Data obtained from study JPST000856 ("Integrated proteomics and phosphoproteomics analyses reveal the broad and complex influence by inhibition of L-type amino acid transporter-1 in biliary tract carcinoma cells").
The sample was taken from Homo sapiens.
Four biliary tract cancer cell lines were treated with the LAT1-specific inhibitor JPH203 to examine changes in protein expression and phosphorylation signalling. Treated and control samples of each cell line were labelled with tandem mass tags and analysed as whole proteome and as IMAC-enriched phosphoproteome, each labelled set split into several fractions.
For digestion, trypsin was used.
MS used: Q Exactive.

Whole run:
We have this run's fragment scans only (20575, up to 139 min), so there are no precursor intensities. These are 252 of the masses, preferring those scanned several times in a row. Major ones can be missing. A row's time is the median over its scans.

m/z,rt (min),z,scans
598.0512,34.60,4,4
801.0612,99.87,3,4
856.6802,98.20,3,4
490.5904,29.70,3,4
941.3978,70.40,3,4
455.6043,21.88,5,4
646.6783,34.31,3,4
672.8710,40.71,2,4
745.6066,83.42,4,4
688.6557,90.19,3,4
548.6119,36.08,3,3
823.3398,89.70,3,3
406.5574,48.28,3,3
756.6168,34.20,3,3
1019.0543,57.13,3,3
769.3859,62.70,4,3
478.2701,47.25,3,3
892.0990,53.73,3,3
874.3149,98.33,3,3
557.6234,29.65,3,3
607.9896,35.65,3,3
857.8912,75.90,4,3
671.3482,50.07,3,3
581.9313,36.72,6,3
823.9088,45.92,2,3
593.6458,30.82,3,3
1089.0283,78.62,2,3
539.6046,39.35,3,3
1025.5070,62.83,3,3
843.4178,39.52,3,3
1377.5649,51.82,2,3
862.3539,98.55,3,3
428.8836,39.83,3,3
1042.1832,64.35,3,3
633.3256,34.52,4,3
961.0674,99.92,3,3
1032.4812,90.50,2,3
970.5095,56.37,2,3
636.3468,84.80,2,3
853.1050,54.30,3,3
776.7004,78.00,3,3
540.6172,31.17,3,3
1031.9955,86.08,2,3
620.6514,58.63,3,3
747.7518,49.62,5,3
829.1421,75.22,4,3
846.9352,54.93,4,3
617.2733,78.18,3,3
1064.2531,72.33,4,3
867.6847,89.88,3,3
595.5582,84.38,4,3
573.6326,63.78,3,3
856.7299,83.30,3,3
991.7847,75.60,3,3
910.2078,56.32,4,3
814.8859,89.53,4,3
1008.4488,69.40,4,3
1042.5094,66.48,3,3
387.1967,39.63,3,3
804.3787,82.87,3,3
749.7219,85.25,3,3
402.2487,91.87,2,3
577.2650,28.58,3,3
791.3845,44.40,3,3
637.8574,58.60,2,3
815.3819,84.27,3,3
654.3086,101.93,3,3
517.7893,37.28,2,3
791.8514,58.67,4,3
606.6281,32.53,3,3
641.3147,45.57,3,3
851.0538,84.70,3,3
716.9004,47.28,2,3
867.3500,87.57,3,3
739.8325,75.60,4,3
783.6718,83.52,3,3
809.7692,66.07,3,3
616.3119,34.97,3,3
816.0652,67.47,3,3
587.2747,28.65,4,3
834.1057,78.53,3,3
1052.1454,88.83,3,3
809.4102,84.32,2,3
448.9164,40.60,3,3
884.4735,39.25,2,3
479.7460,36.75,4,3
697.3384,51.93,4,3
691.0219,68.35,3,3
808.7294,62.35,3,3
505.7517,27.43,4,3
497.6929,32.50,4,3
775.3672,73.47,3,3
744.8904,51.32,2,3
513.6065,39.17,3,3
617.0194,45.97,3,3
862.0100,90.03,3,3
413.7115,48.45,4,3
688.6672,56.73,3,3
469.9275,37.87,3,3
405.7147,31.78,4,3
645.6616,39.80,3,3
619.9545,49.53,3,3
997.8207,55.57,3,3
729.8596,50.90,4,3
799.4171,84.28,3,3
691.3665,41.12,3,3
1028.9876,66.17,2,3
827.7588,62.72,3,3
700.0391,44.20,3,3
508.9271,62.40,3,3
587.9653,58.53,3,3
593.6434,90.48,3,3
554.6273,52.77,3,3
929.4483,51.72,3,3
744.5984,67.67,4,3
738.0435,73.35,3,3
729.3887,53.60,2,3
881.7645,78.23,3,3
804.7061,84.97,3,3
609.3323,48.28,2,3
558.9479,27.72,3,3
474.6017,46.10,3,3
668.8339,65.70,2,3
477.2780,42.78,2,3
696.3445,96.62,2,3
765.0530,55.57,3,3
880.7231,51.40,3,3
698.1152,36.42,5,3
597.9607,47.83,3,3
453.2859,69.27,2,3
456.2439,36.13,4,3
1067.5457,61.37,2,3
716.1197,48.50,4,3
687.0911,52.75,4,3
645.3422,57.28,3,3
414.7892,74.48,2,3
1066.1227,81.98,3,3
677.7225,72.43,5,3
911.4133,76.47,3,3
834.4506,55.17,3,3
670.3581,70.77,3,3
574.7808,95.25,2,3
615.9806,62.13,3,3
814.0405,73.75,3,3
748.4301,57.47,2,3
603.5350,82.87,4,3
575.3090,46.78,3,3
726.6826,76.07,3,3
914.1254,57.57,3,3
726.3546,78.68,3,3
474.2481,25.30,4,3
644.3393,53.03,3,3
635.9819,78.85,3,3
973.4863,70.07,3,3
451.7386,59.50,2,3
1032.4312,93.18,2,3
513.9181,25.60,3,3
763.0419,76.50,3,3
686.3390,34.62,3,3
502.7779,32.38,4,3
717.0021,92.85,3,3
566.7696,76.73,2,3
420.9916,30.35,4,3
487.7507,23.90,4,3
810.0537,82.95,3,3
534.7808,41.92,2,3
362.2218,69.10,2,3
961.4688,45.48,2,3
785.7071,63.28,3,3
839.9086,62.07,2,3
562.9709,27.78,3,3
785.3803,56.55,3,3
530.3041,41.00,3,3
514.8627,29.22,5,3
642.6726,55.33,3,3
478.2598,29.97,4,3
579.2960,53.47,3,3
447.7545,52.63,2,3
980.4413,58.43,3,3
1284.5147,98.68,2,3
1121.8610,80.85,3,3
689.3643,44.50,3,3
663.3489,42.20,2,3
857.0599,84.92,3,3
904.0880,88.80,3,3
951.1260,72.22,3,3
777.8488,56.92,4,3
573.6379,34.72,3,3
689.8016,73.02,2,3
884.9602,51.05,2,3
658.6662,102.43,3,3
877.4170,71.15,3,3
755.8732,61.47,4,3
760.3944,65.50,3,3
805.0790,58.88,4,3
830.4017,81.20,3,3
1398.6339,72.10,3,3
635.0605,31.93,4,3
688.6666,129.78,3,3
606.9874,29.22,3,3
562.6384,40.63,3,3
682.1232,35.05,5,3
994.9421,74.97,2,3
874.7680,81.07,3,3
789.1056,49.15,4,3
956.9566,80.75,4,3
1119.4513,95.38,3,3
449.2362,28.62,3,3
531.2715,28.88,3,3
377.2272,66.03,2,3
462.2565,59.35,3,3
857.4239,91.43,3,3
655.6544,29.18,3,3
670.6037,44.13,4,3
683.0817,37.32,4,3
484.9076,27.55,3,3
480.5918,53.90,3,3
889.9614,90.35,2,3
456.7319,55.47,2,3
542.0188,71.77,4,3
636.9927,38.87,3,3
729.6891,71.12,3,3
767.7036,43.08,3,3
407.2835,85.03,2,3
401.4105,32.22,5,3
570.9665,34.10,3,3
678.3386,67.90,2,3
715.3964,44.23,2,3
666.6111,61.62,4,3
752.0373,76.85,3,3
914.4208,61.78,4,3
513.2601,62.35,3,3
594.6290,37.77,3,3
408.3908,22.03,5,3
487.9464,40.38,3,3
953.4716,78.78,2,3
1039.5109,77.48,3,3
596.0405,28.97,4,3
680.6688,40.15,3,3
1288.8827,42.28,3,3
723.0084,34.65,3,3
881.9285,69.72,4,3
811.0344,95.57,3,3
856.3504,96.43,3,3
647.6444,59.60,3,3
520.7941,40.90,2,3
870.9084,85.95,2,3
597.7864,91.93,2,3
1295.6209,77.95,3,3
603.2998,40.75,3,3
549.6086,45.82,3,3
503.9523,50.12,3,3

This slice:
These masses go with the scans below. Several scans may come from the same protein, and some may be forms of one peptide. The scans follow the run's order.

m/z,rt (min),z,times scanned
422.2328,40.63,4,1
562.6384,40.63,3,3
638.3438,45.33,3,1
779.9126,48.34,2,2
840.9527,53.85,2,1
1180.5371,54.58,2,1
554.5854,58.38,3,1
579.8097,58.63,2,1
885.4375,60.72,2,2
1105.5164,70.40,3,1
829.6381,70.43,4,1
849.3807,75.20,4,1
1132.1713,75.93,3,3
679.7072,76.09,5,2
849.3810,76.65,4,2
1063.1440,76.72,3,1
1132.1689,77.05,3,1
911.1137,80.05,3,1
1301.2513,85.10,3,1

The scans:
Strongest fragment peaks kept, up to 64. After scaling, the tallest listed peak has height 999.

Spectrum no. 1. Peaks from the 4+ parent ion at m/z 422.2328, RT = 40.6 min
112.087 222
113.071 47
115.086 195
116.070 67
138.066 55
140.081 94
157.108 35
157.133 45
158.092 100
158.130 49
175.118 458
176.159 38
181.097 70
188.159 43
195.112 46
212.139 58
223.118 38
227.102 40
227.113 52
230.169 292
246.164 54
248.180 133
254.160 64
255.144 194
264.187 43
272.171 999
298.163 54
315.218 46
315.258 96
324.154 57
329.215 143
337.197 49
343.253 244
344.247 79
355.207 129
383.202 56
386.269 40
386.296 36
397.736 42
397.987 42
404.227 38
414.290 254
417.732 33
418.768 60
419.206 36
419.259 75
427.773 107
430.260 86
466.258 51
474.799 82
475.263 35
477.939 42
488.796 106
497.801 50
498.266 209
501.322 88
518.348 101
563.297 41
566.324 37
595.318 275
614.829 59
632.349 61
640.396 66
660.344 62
Matched peaks: y1 at 175.12; y2 at 272.17; y4 at 498.27; y5 at 595.32; y5(2+) at 298.16; b1 at 343.25; b2 at 414.29; b3 at 501.32; b4(2+) at 329.22; y1-H2O at 157.11; y1-NH3 at 158.09; y2-H2O at 254.16; y2-NH3 at 255.14; y3-H2O at 383.20; y8-H3PO4(2+) at 466.26; b4-NH3 at 640.40; b6-H3PO4(2+) at 419.26; a1 at 315.26; a2 at 386.30; prec-H3PO4(4+) at 397.74; prec-H2O(4+) at 417.73; int PP at 195.11; int PE at 227.10; int PPE at 324.15; immonium R-NH3 at 112.09; intact tag at 230.17; prec-H3PO4(4+) 13C at 397.99
Best candidate: (tmt)-LASRPT(ph)RPPEPR
Certainty: 0.99
Source protein: La-related protein 1 (LARP1, Q6PKG0)

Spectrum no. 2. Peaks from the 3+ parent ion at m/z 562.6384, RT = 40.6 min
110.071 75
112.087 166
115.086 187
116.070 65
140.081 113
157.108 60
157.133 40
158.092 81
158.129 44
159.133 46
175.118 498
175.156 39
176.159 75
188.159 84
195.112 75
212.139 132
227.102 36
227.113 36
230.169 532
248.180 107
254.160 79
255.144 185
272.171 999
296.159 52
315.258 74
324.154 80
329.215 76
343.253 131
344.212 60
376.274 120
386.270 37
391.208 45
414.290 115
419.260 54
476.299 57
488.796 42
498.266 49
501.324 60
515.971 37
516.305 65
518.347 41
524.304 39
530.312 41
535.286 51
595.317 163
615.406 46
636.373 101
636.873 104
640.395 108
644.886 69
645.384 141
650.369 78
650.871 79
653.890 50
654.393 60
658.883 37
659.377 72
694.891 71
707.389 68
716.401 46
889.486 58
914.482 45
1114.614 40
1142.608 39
Same neutral mass as scan 1, at another charge and at about the same time. Shared peaks include scan 1's b1, b2, b3, b4(2+), y1, y2, y4 and y5.
Matched peaks: y1 at 175.12; y2 at 272.17; y4 at 498.27; y5 at 595.32; b1 at 343.25; b2 at 414.29; b3 at 501.32; b4(2+) at 329.22; y1-H2O at 157.11; y1-NH3 at 158.09; y2-H2O at 254.16; y2-NH3 at 255.14; b4-NH3 at 640.40; b6-H3PO4(2+) at 419.26; b10-H3PO4(2+) at 658.88; a1 at 315.26; int PP at 195.11; int PE at 227.10; int PPE at 324.15; immonium R-NH3 at 112.09; intact tag at 230.17
Best candidate: (tmt)-LASRPT(ph)RPPEPR
Certainty: 0.99
Source protein: La-related protein 1 (LARP1, Q6PKG0)

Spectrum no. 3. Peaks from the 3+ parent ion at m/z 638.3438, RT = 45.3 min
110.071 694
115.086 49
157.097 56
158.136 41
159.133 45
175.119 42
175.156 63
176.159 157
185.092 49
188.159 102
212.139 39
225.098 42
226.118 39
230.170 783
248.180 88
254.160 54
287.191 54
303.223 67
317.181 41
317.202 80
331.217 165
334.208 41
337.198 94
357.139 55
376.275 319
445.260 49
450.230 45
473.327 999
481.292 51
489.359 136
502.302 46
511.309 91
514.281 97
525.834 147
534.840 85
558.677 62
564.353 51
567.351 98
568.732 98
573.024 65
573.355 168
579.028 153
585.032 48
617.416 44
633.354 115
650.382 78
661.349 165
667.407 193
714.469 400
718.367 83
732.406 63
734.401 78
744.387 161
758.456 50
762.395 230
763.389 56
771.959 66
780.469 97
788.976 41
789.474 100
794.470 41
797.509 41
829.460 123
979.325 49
Matched peaks: y1 at 376.28; y2 at 489.36; y3 at 617.42; y4 at 714.47; b1 at 331.22; y5-H3PO4 at 797.51; y7-H3PO4(2+) at 525.83; b4-H3PO4 at 667.41; b4-H3PO4(2+) at 334.21; a1 at 303.22; intact tag at 230.17
Best candidate: (tmt)-TPRT(ph)PRT(ph)PQLK(tmt)
Certainty: 0.98
Source protein: La-related protein 1 (LARP1, Q6PKG0)

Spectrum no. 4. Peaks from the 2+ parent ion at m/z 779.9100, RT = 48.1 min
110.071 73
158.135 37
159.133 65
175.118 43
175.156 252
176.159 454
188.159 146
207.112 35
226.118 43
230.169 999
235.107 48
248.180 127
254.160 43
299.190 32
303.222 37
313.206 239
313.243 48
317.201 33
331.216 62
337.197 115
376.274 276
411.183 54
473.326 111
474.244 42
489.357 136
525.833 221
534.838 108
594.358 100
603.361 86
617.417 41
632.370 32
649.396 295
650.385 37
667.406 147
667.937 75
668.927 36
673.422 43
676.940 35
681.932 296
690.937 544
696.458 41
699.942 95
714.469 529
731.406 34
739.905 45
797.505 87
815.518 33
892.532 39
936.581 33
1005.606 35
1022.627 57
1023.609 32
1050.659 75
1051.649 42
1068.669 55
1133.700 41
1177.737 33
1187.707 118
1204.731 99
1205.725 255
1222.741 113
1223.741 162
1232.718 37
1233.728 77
Relative to scan 3, the neutral mass is about 354.20 Da lighter. Shared peaks include that scan's y1, y2, y3 and y4.
Matched peaks: y1 at 376.27; y2 at 489.36; y3 at 617.42; y4 at 714.47; b1 at 411.18; y4-H2O at 696.46; y5-H3PO4 at 797.51; y7-H3PO4 at 1050.66; y7-H3PO4(2+) at 525.83; intact tag at 230.17
Best candidate: (tmt)-T(ph)PRT(ph)PQLK(tmt)
Certainty: 0.99
Source protein: La-related protein 1 (LARP1, Q6PKG0)

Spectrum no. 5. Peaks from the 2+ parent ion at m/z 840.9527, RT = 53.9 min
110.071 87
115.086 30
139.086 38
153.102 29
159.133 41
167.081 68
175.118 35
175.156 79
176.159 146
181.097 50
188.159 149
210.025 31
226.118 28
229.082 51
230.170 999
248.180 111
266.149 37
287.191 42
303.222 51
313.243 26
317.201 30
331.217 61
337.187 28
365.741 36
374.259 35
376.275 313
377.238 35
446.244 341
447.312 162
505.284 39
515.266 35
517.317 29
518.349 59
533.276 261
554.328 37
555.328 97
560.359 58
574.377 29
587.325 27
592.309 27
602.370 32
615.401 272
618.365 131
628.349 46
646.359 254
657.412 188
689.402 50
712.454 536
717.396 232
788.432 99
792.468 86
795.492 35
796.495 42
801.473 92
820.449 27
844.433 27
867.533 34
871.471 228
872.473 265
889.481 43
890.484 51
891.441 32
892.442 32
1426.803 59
Matched peaks: y1 at 376.28; y2 at 447.31; y3 at 518.35; y4 at 615.40; y5 at 712.45; b1 at 331.22; b2 at 446.24; b3 at 533.28; b4 at 646.36; b5 at 717.40; b6 at 788.43; y6-H3PO4 at 795.49; b3-H2O at 515.27; b4-H2O at 628.35; b7-H3PO4 at 871.47; a1 at 303.22; a3 at 505.28; a4 at 618.37; a5 at 689.40; int PPA at 266.15; int PPAA at 337.19; intact tag at 230.17
Best candidate: (tmt)-TDSLAAT(ph)PPAAK(tmt)
Certainty: 0.99
Source protein: Insulin receptor substrate 2 (IRS2, Q9Y4H2)

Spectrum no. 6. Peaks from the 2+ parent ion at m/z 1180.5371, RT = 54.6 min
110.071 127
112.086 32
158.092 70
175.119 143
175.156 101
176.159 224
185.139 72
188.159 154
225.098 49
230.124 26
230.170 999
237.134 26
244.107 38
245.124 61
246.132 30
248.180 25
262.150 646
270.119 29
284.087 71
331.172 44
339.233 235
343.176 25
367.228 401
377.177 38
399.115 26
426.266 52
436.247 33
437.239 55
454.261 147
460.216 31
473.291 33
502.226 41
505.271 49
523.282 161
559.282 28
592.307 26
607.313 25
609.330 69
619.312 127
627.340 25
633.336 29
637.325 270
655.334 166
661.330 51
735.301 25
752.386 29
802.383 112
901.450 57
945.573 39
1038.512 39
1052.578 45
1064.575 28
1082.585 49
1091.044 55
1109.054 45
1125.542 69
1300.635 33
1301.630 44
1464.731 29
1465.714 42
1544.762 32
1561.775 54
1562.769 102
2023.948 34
Matched peaks: y1 at 175.12; y2 at 262.15; y3 at 377.18; b1 at 367.23; b2 at 454.26; b4 at 655.33; b5 at 752.39; y1-NH3 at 158.09; y2-NH3 at 245.12; y4-CH4SO at 460.22; y5-CH4SO at 559.28; y7-CH4SO at 802.38; y8-CH4SO at 901.45; y9-CH4SO at 1038.51; b2-H2O at 436.25; b3-H2O at 523.28; b4-H2O at 637.33; a1 at 339.23; a2 at 426.27; a4 at 627.34; int HV at 237.13; int GW at 244.11; int VGW at 343.18; int PPLE at 437.24; immonium H at 110.07; immonium R-NH3 at 112.09; intact tag at 230.17
Best candidate: (tmt)-HSSNPPLES(ph)HVGWVM(ox)DSR
Certainty: 0.85
Source protein: La-related protein 1 (LARP1, Q6PKG0)

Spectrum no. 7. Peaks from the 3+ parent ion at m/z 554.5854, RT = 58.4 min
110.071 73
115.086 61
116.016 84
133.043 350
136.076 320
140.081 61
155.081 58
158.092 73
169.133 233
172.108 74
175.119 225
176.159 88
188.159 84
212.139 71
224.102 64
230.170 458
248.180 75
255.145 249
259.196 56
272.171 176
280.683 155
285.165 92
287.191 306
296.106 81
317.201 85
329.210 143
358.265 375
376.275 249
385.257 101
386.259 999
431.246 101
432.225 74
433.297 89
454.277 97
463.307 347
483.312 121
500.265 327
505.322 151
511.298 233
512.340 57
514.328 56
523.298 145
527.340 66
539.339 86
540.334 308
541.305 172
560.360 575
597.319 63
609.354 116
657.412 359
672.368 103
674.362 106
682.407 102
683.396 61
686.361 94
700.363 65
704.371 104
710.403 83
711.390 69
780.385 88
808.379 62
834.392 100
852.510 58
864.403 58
Matched peaks: y1 at 175.12; y2 at 272.17; y3 at 385.26; b1 at 287.19; b2 at 386.26; b3 at 483.31; b4 at 540.33; b5 at 700.36; y1-NH3 at 158.09; y2-NH3 at 255.15; y4-H3PO4 at 454.28; y5-H3PO4 at 541.31; y6-H3PO4 at 704.37; y7-H3PO4 at 864.40; a1 at 259.20; a2 at 358.27; a4 at 512.34; a5 at 672.37; immonium C(cam) at 133.04; immonium Y at 136.08; intact tag at 230.17
Best candidate: (tmt)-GVPGC(cam)C(cam)YSS(ph)LPR
Certainty: 0.80
Other possibilities: (tmt)-GVPGC(cam)C(cam)YS(ph)SLPR [0.15]
Source protein: Insulin receptor substrate 2 (IRS2, Q9Y4H2)

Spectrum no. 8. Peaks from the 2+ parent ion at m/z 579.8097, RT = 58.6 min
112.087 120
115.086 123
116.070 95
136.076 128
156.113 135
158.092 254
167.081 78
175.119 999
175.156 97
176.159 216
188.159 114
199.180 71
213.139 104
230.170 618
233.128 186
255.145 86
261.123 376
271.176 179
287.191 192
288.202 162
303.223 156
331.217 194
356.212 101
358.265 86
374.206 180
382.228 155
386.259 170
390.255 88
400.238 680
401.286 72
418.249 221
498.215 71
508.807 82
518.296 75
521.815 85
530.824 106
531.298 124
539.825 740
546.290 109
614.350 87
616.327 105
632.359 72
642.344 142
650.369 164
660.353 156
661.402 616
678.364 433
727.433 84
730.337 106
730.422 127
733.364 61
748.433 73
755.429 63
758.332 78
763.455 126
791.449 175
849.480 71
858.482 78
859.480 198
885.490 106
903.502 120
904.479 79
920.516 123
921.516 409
Matched peaks: y1 at 175.12; y2 at 288.20; y3 at 401.29; y5 at 661.40; b1 at 331.22; b2 at 498.22; b4 at 758.33; y1-NH3 at 158.09; y2-NH3 at 271.18; y6-H3PO4 at 730.42; b2-H3PO4 at 400.24; b4-H3PO4 at 660.35; a1 at 303.22; a4 at 730.34; prec-H3PO4(2+) at 530.82; int PYI at 374.21; immonium R-NH3 at 112.09; immonium Y at 136.08; intact tag at 230.17
Best candidate: (tmt)-TS(ph)PYILR
Certainty: 0.99
Source protein: Centromere protein F (CENPF, P49454)

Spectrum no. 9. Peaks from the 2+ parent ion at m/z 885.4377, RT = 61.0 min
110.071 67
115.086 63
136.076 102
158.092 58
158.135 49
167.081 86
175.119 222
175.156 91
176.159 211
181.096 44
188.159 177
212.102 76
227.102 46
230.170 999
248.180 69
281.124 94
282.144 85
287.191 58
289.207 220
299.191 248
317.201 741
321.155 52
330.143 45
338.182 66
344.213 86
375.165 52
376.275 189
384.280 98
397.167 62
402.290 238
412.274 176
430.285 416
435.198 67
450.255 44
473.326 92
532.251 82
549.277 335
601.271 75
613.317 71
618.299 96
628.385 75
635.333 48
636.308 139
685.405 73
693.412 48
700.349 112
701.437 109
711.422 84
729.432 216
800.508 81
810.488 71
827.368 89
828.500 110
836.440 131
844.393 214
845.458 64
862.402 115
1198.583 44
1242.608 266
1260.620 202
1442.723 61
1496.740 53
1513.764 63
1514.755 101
Matched peaks: y1 at 175.12; y2 at 338.18; y4 at 549.28; b1 at 317.20; b2 at 430.29; b4 at 628.39; b5 at 729.43; b6 at 828.50; y1-NH3 at 158.09; y2-NH3 at 321.16; y3-NH3 at 435.20; y4-NH3 at 532.25; y5-H3PO4 at 618.30; y7-H3PO4 at 844.39; y11-H3PO4 at 1242.61; b2-H2O at 412.27; b5-H2O at 711.42; b6-H2O at 810.49; a1 at 289.21; a2 at 402.29; a5 at 701.44; a6 at 800.51; prec-H3PO4(2+) at 836.44; int PN at 212.10; int PE at 227.10; int PNY at 375.17; immonium Y at 136.08; intact tag at 230.17
Best candidate: (tmt)-SLPTTVPES(ph)PNYR
Certainty: 0.98
Source protein: La-related protein 1 (LARP1, Q6PKG0)

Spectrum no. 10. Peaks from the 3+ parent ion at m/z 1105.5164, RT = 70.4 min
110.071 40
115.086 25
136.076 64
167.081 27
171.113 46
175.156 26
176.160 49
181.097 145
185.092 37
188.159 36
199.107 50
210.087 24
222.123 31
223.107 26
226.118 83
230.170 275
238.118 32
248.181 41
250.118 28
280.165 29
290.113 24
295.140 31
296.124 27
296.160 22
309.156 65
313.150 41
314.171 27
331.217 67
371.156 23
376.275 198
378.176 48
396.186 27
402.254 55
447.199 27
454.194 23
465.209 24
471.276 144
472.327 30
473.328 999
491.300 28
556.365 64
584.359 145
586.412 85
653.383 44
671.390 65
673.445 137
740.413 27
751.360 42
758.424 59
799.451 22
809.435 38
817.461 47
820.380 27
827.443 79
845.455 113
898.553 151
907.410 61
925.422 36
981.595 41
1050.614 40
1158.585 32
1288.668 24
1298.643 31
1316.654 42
Matched peaks: y1 at 376.28; y2 at 473.33; y3 at 586.41; y4 at 673.45; y6 at 898.55; b1 at 331.22; b2 at 402.25; y7-H3PO4 at 981.60; y7-H3PO4(2+) at 491.30; b3-H3PO4 at 471.28; b4-H3PO4 at 584.36; b5-H3PO4 at 671.39; b5-H2O at 751.36; b6-H3PO4 at 758.42; b7-H3PO4 at 845.46; b7-H2O at 925.42; b10-H3PO4 at 1158.59; b12-H3PO4 at 1316.65; int SP-H2O at 167.08; int TP-CO at 171.11; int TP-H2O at 181.10; int SP at 185.09; int TP at 199.11; int PQ at 226.12; int PQS-H2O at 295.14; int PQS at 313.15; int PSEG at 371.16; immonium Y at 136.08; intact tag at 230.17
Best candidate: (tmt)-TAS(ph)ISSSPSEGTPTVGSYGC(cam)T(ph)PQSLPK(tmt)
Certainty: 0.95
Source protein: La-related protein 1 (LARP1, Q6PKG0)

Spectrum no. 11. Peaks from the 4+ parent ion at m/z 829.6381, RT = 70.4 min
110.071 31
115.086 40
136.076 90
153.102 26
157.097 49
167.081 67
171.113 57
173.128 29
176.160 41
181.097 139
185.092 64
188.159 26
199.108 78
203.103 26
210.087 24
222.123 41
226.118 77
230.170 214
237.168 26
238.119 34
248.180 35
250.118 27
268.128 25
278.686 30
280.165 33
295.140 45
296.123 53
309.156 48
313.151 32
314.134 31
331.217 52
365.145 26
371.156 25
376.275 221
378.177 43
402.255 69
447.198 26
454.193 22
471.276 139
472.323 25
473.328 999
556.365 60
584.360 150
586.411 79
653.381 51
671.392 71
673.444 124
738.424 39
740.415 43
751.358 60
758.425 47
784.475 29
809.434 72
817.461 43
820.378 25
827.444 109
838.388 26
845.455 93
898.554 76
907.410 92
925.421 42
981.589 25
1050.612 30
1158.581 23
Matched peaks: y1 at 376.28; y2 at 473.33; y2(2+) at 237.17; y3 at 586.41; y4 at 673.44; y6 at 898.55; b1 at 331.22; b2 at 402.26; y5-NH3 at 784.48; y7-H3PO4 at 981.59; b3-H3PO4 at 471.28; b4-H3PO4 at 584.36; b5-H3PO4 at 671.39; b5-H2O at 751.36; b6-H3PO4 at 758.43; b6-H2O at 838.39; b7-H3PO4 at 845.46; b7-H2O at 925.42; b10-H3PO4 at 1158.58; int VG at 157.10; int SP-H2O at 167.08; int TP-CO at 171.11; int TP-H2O at 181.10; int SP at 185.09; int TP at 199.11; int PQ at 226.12; int PQS-H2O at 295.14; int PSE-H2O at 296.12; int PQS at 313.15; int PSE at 314.13; int GSYG at 365.15; int PSEG at 371.16; immonium Y at 136.08; intact tag at 230.17
Best candidate: (tmt)-TAS(ph)ISSSPSEGTPTVGSYGC(cam)T(ph)PQSLPK(tmt) with an M+1 precursor
Certainty: 0.45
Other possibilities: (tmt)-TAS(ph)ISSSPSEGT(ph)PTVGSYGC(cam)TPQSLPK(tmt) with an M+1 precursor [0.30]; (tmt)-TAS(ph)ISSSPSEGTPTVGS(ph)YGC(cam)TPQSLPK(tmt) with an M+1 precursor [0.10]; (tmt)-TAS(ph)ISSSPSEGTPTVGSY(ph)GC(cam)TPQSLPK(tmt) with an M+1 precursor [0.05]
Source protein: La-related protein 1 (LARP1, Q6PKG0)

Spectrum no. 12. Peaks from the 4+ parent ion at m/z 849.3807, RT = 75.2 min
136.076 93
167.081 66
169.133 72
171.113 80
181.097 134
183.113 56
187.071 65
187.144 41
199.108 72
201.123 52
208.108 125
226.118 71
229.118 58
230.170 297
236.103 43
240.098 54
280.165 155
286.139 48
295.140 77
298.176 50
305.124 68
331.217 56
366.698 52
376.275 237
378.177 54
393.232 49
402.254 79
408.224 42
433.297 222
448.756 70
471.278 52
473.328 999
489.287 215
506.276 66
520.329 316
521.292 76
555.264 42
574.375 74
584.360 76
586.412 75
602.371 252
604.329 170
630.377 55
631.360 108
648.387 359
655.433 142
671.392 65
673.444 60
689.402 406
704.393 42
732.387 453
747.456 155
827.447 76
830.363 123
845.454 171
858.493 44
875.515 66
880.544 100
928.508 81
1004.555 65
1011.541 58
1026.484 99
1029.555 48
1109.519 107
Matched peaks: y1 at 376.28; y2 at 473.33; y3 at 586.41; b1 at 331.22; b2 at 402.25; b3 at 489.29; b4 at 602.37; b5 at 689.40; y4-H3PO4 at 655.43; y6-H3PO4 at 880.54; b3-H2O at 471.28; b4-H2O at 584.36; b5-H2O at 671.39; b7-H3PO4 at 845.45; a4 at 574.38; int PTV-H2O at 280.17; int PTV at 298.18; immonium Y at 136.08; intact tag at 230.17
Best candidate: (tmt)-TASISSS(ph)PSEGT(ph)PTVGSYGC(cam)TPQS(ph)LPK(tmt)
Certainty: 0.35
Other possibilities: (tmt)-TASISSS(ph)PSEGT(ph)PTVGSYGC(cam)T(ph)PQSLPK(tmt) [0.15]; (tmt)-TASISSS(ph)PS(ph)EGT(ph)PTVGSYGC(cam)TPQSLPK(tmt) [0.10]; (tmt)-TASISSS(ph)PSEGTPT(ph)VGSYGC(cam)TPQS(ph)LPK(tmt) [0.05]
Source protein: La-related protein 1 (LARP1, Q6PKG0), if the peptide is right

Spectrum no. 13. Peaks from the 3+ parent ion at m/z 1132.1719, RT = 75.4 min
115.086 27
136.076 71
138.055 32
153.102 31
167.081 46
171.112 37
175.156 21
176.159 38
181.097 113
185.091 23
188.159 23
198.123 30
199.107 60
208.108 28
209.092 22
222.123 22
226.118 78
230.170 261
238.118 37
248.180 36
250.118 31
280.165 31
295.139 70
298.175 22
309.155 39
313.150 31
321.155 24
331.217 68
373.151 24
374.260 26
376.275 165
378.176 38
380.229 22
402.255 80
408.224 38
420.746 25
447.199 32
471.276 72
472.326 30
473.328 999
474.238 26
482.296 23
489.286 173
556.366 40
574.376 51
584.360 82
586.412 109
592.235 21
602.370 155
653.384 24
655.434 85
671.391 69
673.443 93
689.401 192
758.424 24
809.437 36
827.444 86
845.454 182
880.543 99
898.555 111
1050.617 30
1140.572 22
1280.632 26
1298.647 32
Matched peaks: y1 at 376.28; y2 at 473.33; y3 at 586.41; y4 at 673.44; y6 at 898.56; b1 at 331.22; b2 at 402.26; b3 at 489.29; b4 at 602.37; b5 at 689.40; y4-H2O at 655.43; y6-H2O at 880.54; b3-H2O at 471.28; b4-H2O at 584.36; b5-H2O at 671.39; b6-H2O at 758.42; b7-H3PO4 at 845.45; a2 at 374.26; a4 at 574.38; int PT-CO at 171.11; int PT-H2O at 181.10; int PQ-CO at 198.12; int PT at 199.11; int PQ at 226.12; int PTV-H2O at 280.17; int PQS-H2O at 295.14; int PTV at 298.18; int PQS at 313.15; immonium Y at 136.08; intact tag at 230.17
Best candidate: (tmt)-TASISSS(ph)PS(ph)EGT(ph)PTVGSYGC(cam)TPQSLPK(tmt)
Certainty: 0.25
Other possibilities: (tmt)-TASISSS(ph)PSEGT(ph)PT(ph)VGSYGC(cam)TPQSLPK(tmt) [0.15]; (tmt)-TASISSSPS(ph)EGT(ph)PTVGSYGC(cam)T(ph)PQSLPK(tmt) [0.10]; (tmt)-TASISS(ph)SPS(ph)EGT(ph)PTVGSYGC(cam)TPQSLPK(tmt) [0.10]
Source protein: La-related protein 1 (LARP1, Q6PKG0), if the peptide is right

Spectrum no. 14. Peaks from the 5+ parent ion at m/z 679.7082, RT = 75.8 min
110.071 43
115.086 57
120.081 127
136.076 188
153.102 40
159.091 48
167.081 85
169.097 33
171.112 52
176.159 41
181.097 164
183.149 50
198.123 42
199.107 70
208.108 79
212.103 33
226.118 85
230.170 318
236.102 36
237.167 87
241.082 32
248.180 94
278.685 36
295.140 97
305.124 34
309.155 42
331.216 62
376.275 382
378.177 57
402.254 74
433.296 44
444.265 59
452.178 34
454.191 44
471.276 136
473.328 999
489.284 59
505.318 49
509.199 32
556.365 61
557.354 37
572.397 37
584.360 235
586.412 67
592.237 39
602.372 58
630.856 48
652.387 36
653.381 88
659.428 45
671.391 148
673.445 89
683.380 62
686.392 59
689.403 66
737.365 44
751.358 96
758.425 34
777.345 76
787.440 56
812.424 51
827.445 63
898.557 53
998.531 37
Matched peaks: y1 at 376.28; y2 at 473.33; y2(2+) at 237.17; y3 at 586.41; y4 at 673.45; y6 at 898.56; b1 at 331.22; b2 at 402.25; b3 at 489.28; b4 at 602.37; b5 at 689.40; b3-H2O at 471.28; b4-H2O at 584.36; b5-H2O at 671.39; b6-H3PO4 at 758.43; int PT-CO at 171.11; int PT-H2O at 181.10; int PQ-CO at 198.12; int PT at 199.11; int PQ at 226.12; immonium Y at 136.08; intact tag at 230.17
Best candidate: (tmt)-TASISS(ph)S(ph)PSEGT(ph)PTVGSYGC(cam)TPQSLPK(tmt)
Certainty: 0.25
Other possibilities: (tmt)-TASISS(ph)S(ph)PSEGTPTVGSYGC(cam)T(ph)PQSLPK(tmt) [0.20]; (tmt)-TASISSS(ph)PS(ph)EGT(ph)PTVGSYGC(cam)TPQSLPK(tmt) [0.05]; (tmt)-TASISS(ph)S(ph)PSEGTPTVGS(ph)YGC(cam)TPQSLPK(tmt) [0.05]
Source protein: La-related protein 1 (LARP1, Q6PKG0), if the peptide is right

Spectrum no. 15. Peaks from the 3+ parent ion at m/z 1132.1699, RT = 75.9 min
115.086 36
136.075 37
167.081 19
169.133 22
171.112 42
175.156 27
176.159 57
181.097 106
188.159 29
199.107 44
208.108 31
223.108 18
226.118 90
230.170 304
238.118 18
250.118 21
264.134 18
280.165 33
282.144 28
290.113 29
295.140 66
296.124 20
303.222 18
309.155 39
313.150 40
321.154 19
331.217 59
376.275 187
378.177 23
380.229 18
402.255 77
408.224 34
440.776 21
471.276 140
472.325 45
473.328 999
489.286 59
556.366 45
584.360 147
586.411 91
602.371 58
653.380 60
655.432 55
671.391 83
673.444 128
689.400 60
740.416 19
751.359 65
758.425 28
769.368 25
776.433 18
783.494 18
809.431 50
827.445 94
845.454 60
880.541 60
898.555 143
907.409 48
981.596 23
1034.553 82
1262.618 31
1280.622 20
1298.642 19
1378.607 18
Relative to scan 10, the neutral mass is about 79.96 Da heavier. Recurring here: scan 10's b1, b2, y1, y2, y3, y4 and y6.
Matched peaks: y1 at 376.28; y2 at 473.33; y3 at 586.41; y4 at 673.44; y6 at 898.56; b1 at 331.22; b2 at 402.26; b3 at 489.29; b4 at 602.37; b5 at 689.40; b6 at 776.43; y4-H2O at 655.43; y5-H2O at 783.49; y6-H2O at 880.54; y6-H2O(2+) at 440.78; y7-H3PO4 at 981.60; b3-H2O at 471.28; b4-H2O at 584.36; b5-H2O at 671.39; b6-H2O at 758.43; b7-H3PO4 at 845.45; a1 at 303.22; int PT-CO at 171.11; int PT-H2O at 181.10; int PT at 199.11; int PQ at 226.12; int PQS-H2O at 295.14; int PQS at 313.15; immonium Y at 136.08; intact tag at 230.17
Best candidate: (tmt)-TASISSS(ph)PSEGT(ph)PTVGSYGC(cam)T(ph)PQSLPK(tmt)
Certainty: 0.55
Other possibilities: (tmt)-TASISSS(ph)PS(ph)EGTPTVGSYGC(cam)T(ph)PQSLPK(tmt) [0.20]; (tmt)-TASISSS(ph)PSEGT(ph)PTVGS(ph)YGC(cam)TPQSLPK(tmt) [0.05]; (tmt)-TASISSS(ph)PS(ph)EGT(ph)PTVGSYGC(cam)TPQSLPK(tmt) [0.05]
Source protein: La-related protein 1 (LARP1, Q6PKG0)

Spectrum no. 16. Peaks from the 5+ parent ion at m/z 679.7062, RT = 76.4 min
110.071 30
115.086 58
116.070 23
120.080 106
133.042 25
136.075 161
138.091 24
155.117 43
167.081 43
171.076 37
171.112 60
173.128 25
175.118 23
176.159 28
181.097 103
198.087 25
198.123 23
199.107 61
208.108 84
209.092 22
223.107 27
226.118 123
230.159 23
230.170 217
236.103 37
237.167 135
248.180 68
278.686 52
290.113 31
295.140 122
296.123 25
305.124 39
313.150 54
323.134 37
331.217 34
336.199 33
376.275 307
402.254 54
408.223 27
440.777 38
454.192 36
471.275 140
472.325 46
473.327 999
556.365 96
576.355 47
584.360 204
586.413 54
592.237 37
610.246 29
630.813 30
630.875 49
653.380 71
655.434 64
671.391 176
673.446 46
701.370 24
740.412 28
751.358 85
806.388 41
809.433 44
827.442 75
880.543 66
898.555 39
Against scan 10, the neutral mass is about 79.97 Da heavier. Recurring here: scan 10's b1, b2, y1, y2, y3, y4 and y6.
Matched peaks: y1 at 376.28; y2 at 473.33; y2(2+) at 237.17; y3 at 586.41; y4 at 673.45; y6 at 898.56; b1 at 331.22; b2 at 402.25; y4-H2O at 655.43; y6-H2O at 880.54; y6-H2O(2+) at 440.78; b3-H3PO4 at 471.28; b4-H3PO4 at 584.36; b5-H3PO4 at 671.39; b5-H2O at 751.36; int TP-CO at 171.11; int TP-H2O at 181.10; int PQ-CO at 198.12; int TP at 199.11; int PQ at 226.12; int PQS-H2O at 295.14; int PQS at 313.15; immonium C(cam) at 133.04; immonium Y at 136.08; intact tag at 230.17
Best candidate: (tmt)-TAS(ph)ISS(ph)S(ph)PSEGTPTVGSYGC(cam)TPQSLPK(tmt)
Certainty: 0.80
Source protein: La-related protein 1 (LARP1, Q6PKG0), if the peptide is right

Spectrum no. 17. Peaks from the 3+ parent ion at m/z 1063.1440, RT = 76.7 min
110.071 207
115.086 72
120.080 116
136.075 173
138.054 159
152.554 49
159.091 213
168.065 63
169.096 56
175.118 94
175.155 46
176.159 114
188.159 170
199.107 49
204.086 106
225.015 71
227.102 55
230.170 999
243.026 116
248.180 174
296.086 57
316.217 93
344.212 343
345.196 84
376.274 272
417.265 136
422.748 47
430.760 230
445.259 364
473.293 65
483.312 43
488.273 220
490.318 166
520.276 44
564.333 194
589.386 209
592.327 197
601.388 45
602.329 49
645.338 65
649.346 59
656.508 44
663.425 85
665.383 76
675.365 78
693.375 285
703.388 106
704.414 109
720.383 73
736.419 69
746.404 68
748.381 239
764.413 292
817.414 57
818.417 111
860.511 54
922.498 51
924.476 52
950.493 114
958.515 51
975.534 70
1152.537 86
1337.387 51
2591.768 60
Matched peaks: y1 at 376.27; y2 at 490.32; y3 at 589.39; y4 at 704.41; y5 at 860.51; y5(2+) at 430.76; y6 at 975.53; y6(2+) at 488.27; y8(2+) at 602.33; y10(2+) at 748.38; b1 at 344.21; b2 at 445.26; b3 at 592.33; b4 at 693.38; b5 at 764.41; b6 at 950.49; y2-NH3 at 473.29; y6-NH3 at 958.52; b4-H2O at 675.37; b5-H2O at 746.40; a1 at 316.22; a2 at 417.27; a3 at 564.33; a4 at 665.38; a5 at 736.42; a6 at 922.50; immonium F at 120.08; immonium Y at 136.08; immonium W at 159.09; intact tag at 230.17
Best candidate: (tmt)-NTFTAWSDEES(ph)DYEIDDRDVNK(tmt)
Certainty: 0.70
Other possibilities: (tmt)-NTFTAWS(ph)DEESDYEIDDRDVNK(tmt) [0.20]
Source protein: La-related protein 1 (LARP1, Q6PKG0)

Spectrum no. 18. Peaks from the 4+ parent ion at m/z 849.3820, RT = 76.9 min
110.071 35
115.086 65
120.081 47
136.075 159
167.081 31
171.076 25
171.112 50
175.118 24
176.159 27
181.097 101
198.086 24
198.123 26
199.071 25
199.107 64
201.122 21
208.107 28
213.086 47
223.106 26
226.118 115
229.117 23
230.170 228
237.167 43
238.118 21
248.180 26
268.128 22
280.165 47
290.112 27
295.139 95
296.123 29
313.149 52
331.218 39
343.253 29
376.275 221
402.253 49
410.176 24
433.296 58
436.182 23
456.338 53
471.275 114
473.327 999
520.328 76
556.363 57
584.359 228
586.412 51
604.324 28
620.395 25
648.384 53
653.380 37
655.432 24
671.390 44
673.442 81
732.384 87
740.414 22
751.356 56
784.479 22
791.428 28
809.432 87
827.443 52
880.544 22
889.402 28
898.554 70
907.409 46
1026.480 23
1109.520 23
Matched peaks: y1 at 376.28; y2 at 473.33; y2(2+) at 237.17; y3 at 586.41; y4 at 673.44; y6 at 898.55; b1 at 331.22; b2 at 402.25; y4-H2O at 655.43; y5-NH3 at 784.48; y6-H2O at 880.54; b3-H3PO4 at 471.28; b4-H3PO4 at 584.36; b5-H3PO4 at 671.39; b5-H2O at 751.36; int TP-CO at 171.11; int TP-H2O at 181.10; int PQ-CO at 198.12; int TP at 199.11; int IS at 201.12; int PQ at 226.12; int PQS-H2O at 295.14; int PQS at 313.15; immonium Y at 136.08; intact tag at 230.17
Best candidate: (tmt)-TAS(ph)ISS(ph)S(ph)PSEGTPTVGSYGC(cam)TPQSLPK(tmt)
Certainty: 0.25
Other possibilities: (tmt)-TAS(ph)ISS(ph)SPSEGT(ph)PTVGSYGC(cam)TPQSLPK(tmt) [0.20]; (tmt)-TAS(ph)ISS(ph)SPSEGTPTVGSYGC(cam)T(ph)PQSLPK(tmt) [0.10]; (tmt)-TAS(ph)ISS(ph)SPSEGTPTVGS(ph)YGC(cam)TPQSLPK(tmt) [0.05]
Source protein: La-related protein 1 (LARP1, Q6PKG0), if the peptide is right

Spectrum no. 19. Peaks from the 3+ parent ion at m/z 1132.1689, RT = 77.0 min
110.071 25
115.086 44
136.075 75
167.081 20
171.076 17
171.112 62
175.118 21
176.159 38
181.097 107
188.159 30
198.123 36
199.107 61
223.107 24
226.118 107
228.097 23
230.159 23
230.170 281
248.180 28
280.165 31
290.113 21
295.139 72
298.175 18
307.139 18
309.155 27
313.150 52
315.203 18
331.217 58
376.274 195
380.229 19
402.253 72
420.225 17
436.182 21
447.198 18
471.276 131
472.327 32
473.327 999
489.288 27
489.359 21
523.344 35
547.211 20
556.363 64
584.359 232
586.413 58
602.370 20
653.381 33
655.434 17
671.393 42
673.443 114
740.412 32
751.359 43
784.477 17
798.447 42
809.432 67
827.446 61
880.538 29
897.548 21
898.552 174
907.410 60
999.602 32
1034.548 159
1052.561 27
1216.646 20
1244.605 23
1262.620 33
Matched peaks: y1 at 376.27; y2 at 473.33; y3 at 586.41; y4 at 673.44; y6 at 898.55; y7 at 999.60; y9 at 1216.65; b1 at 331.22; b2 at 402.25; b3 at 489.29; b4 at 602.37; y4-H2O at 655.43; y5-NH3 at 784.48; y6-H2O at 880.54; b3-H2O at 471.28; b4-H2O at 584.36; b5-H3PO4 at 671.39; b5-H2O at 751.36; int PT-CO at 171.11; int PT-H2O at 181.10; int PQ-CO at 198.12; int PT at 199.11; int PQ at 226.12; int PTV-H2O at 280.17; int PQS-H2O at 295.14; int PTV at 298.18; int PQS at 313.15; immonium Y at 136.08; intact tag at 230.17
Best candidate: (tmt)-TASIS(ph)SS(ph)PSEGT(ph)PTVGSYGC(cam)TPQSLPK(tmt)
Certainty: 0.25
Other possibilities: (tmt)-TASIS(ph)S(ph)S(ph)PSEGTPTVGSYGC(cam)TPQSLPK(tmt) [0.15]; (tmt)-TASIS(ph)S(ph)SPSEGT(ph)PTVGSYGC(cam)TPQSLPK(tmt) [0.10]; (tmt)-TASIS(ph)SS(ph)PSEGTPTVGS(ph)YGC(cam)TPQSLPK(tmt) [0.05]
Source protein: La-related protein 1 (LARP1, Q6PKG0), if the peptide is right

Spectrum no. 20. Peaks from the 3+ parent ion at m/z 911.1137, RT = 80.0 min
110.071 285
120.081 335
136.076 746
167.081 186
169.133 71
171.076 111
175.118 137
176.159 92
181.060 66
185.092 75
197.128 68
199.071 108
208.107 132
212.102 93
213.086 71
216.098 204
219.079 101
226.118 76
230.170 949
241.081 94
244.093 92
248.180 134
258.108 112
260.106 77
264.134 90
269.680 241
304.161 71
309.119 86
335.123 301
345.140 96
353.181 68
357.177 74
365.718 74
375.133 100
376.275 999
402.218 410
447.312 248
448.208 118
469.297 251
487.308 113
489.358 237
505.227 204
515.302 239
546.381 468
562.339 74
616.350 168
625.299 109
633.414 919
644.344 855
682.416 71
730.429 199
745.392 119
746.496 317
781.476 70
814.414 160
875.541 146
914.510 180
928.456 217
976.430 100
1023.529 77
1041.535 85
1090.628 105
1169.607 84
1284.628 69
Matched peaks: y1 at 376.28; y2 at 489.36; y3 at 546.38; y4 at 633.41; y5 at 746.50; y6 at 875.54; y8 at 1090.63; b2 at 402.22; b3 at 515.30; b4 at 644.34; b5 at 745.39; b6-H3PO4 at 814.41; b7-H3PO4 at 928.46; b8-H3PO4 at 1041.54; b9-H3PO4 at 1169.61; b10-H3PO4 at 1284.63; a3 at 487.31; a4 at 616.35; int QS at 216.10; int QD at 244.09; int QE at 258.11; int MQ at 260.11; int SQE at 345.14; int LQD at 357.18; int QDM at 375.13; intact tag at 230.17
Best candidate: (tmt)-GDLETS(ph)NLQDMQSQEISGLK(tmt)
Certainty: 0.98
Source protein: Centromere protein F (CENPF, P49454)

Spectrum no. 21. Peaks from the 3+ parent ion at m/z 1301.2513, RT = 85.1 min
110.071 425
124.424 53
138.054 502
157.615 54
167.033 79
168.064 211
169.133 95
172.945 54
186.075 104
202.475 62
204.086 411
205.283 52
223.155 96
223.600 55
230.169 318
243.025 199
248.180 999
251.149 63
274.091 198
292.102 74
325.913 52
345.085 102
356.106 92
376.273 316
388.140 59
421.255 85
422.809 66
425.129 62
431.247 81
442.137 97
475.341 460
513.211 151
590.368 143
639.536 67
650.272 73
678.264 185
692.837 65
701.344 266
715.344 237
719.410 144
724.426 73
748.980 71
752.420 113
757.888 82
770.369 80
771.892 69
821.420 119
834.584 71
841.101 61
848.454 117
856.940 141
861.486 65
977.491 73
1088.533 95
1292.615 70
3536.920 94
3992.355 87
Matched peaks: none made
Best candidate: unassigned

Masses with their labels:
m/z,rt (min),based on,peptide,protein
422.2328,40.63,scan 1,(tmt)-LASRPT(ph)RPPEPR,LARP1
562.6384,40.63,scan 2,(tmt)-LASRPT(ph)RPPEPR,LARP1
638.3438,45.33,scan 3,(tmt)-TPRT(ph)PRT(ph)PQLK(tmt),LARP1
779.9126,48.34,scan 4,(tmt)-T(ph)PRT(ph)PQLK(tmt),LARP1
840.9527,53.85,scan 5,(tmt)-TDSLAAT(ph)PPAAK(tmt),IRS2
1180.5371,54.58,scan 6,(tmt)-HSSNPPLES(ph)HVGWVM(ox)DSR,LARP1
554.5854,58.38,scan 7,(tmt)-GVPGC(cam)C(cam)YSS(ph)LPR (site uncertain),IRS2
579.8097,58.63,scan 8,(tmt)-TS(ph)PYILR,CENPF
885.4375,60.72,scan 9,(tmt)-SLPTTVPES(ph)PNYR,LARP1
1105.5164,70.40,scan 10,(tmt)-TAS(ph)ISSSPSEGTPTVGSYGC(cam)T(ph)PQSLPK(tmt),LARP1
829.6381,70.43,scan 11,(tmt)-TAS(ph)ISSSPSEGTPTVGSYGC(cam)T(ph)PQSLPK(tmt) with an M+1 precursor (site uncertain),LARP1
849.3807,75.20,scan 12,(tmt)-TASISSS(ph)PSEGT(ph)PTVGSYGC(cam)TPQS(ph)LPK(tmt) (only a guess),"LARP1, if the peptide is right"
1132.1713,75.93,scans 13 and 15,(tmt)-TASISSS(ph)PSEGT(ph)PTVGSYGC(cam)T(ph)PQSLPK(tmt) (site uncertain),LARP1
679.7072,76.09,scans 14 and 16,(tmt)-TAS(ph)ISS(ph)S(ph)PSEGTPTVGSYGC(cam)TPQSLPK(tmt) (uncertain),"LARP1, if the peptide is right"
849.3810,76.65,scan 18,(tmt)-TAS(ph)ISS(ph)S(ph)PSEGTPTVGSYGC(cam)TPQSLPK(tmt) (only a guess),"LARP1, if the peptide is right"
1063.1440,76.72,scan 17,(tmt)-NTFTAWSDEES(ph)DYEIDDRDVNK(tmt) (site uncertain),LARP1
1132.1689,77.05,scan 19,(tmt)-TASIS(ph)SS(ph)PSEGT(ph)PTVGSYGC(cam)TPQSLPK(tmt) (only a guess),"LARP1, if the peptide is right"
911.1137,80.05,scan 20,(tmt)-GDLETS(ph)NLQDMQSQEISGLK(tmt),CENPF
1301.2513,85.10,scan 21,unlabelled,-

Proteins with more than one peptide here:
- Scans 1, 2, 3, 4, 6, 9, 10, 11, 15 and 17: 7 peptides of La-related protein 1 (LARP1, Q6PKG0). These scans cover residues 268-279, 621-642, 766-778, 782-792, 822-839 and 845-871 of its 1096 residues. Scans 12, 13, 14, 16, 18 and 19 may belong here too.
- Scans 5 and 7: 2 peptides of Insulin receptor substrate 2 (IRS2, Q9Y4H2). These scans cover residues 344-355 and 797-808 of its 1338 residues.
- Scans 8 and 20: 2 peptides of Centromere protein F (CENPF, P49454). These scans cover residues 1243-1262 and 2997-3003 of its 3114 residues.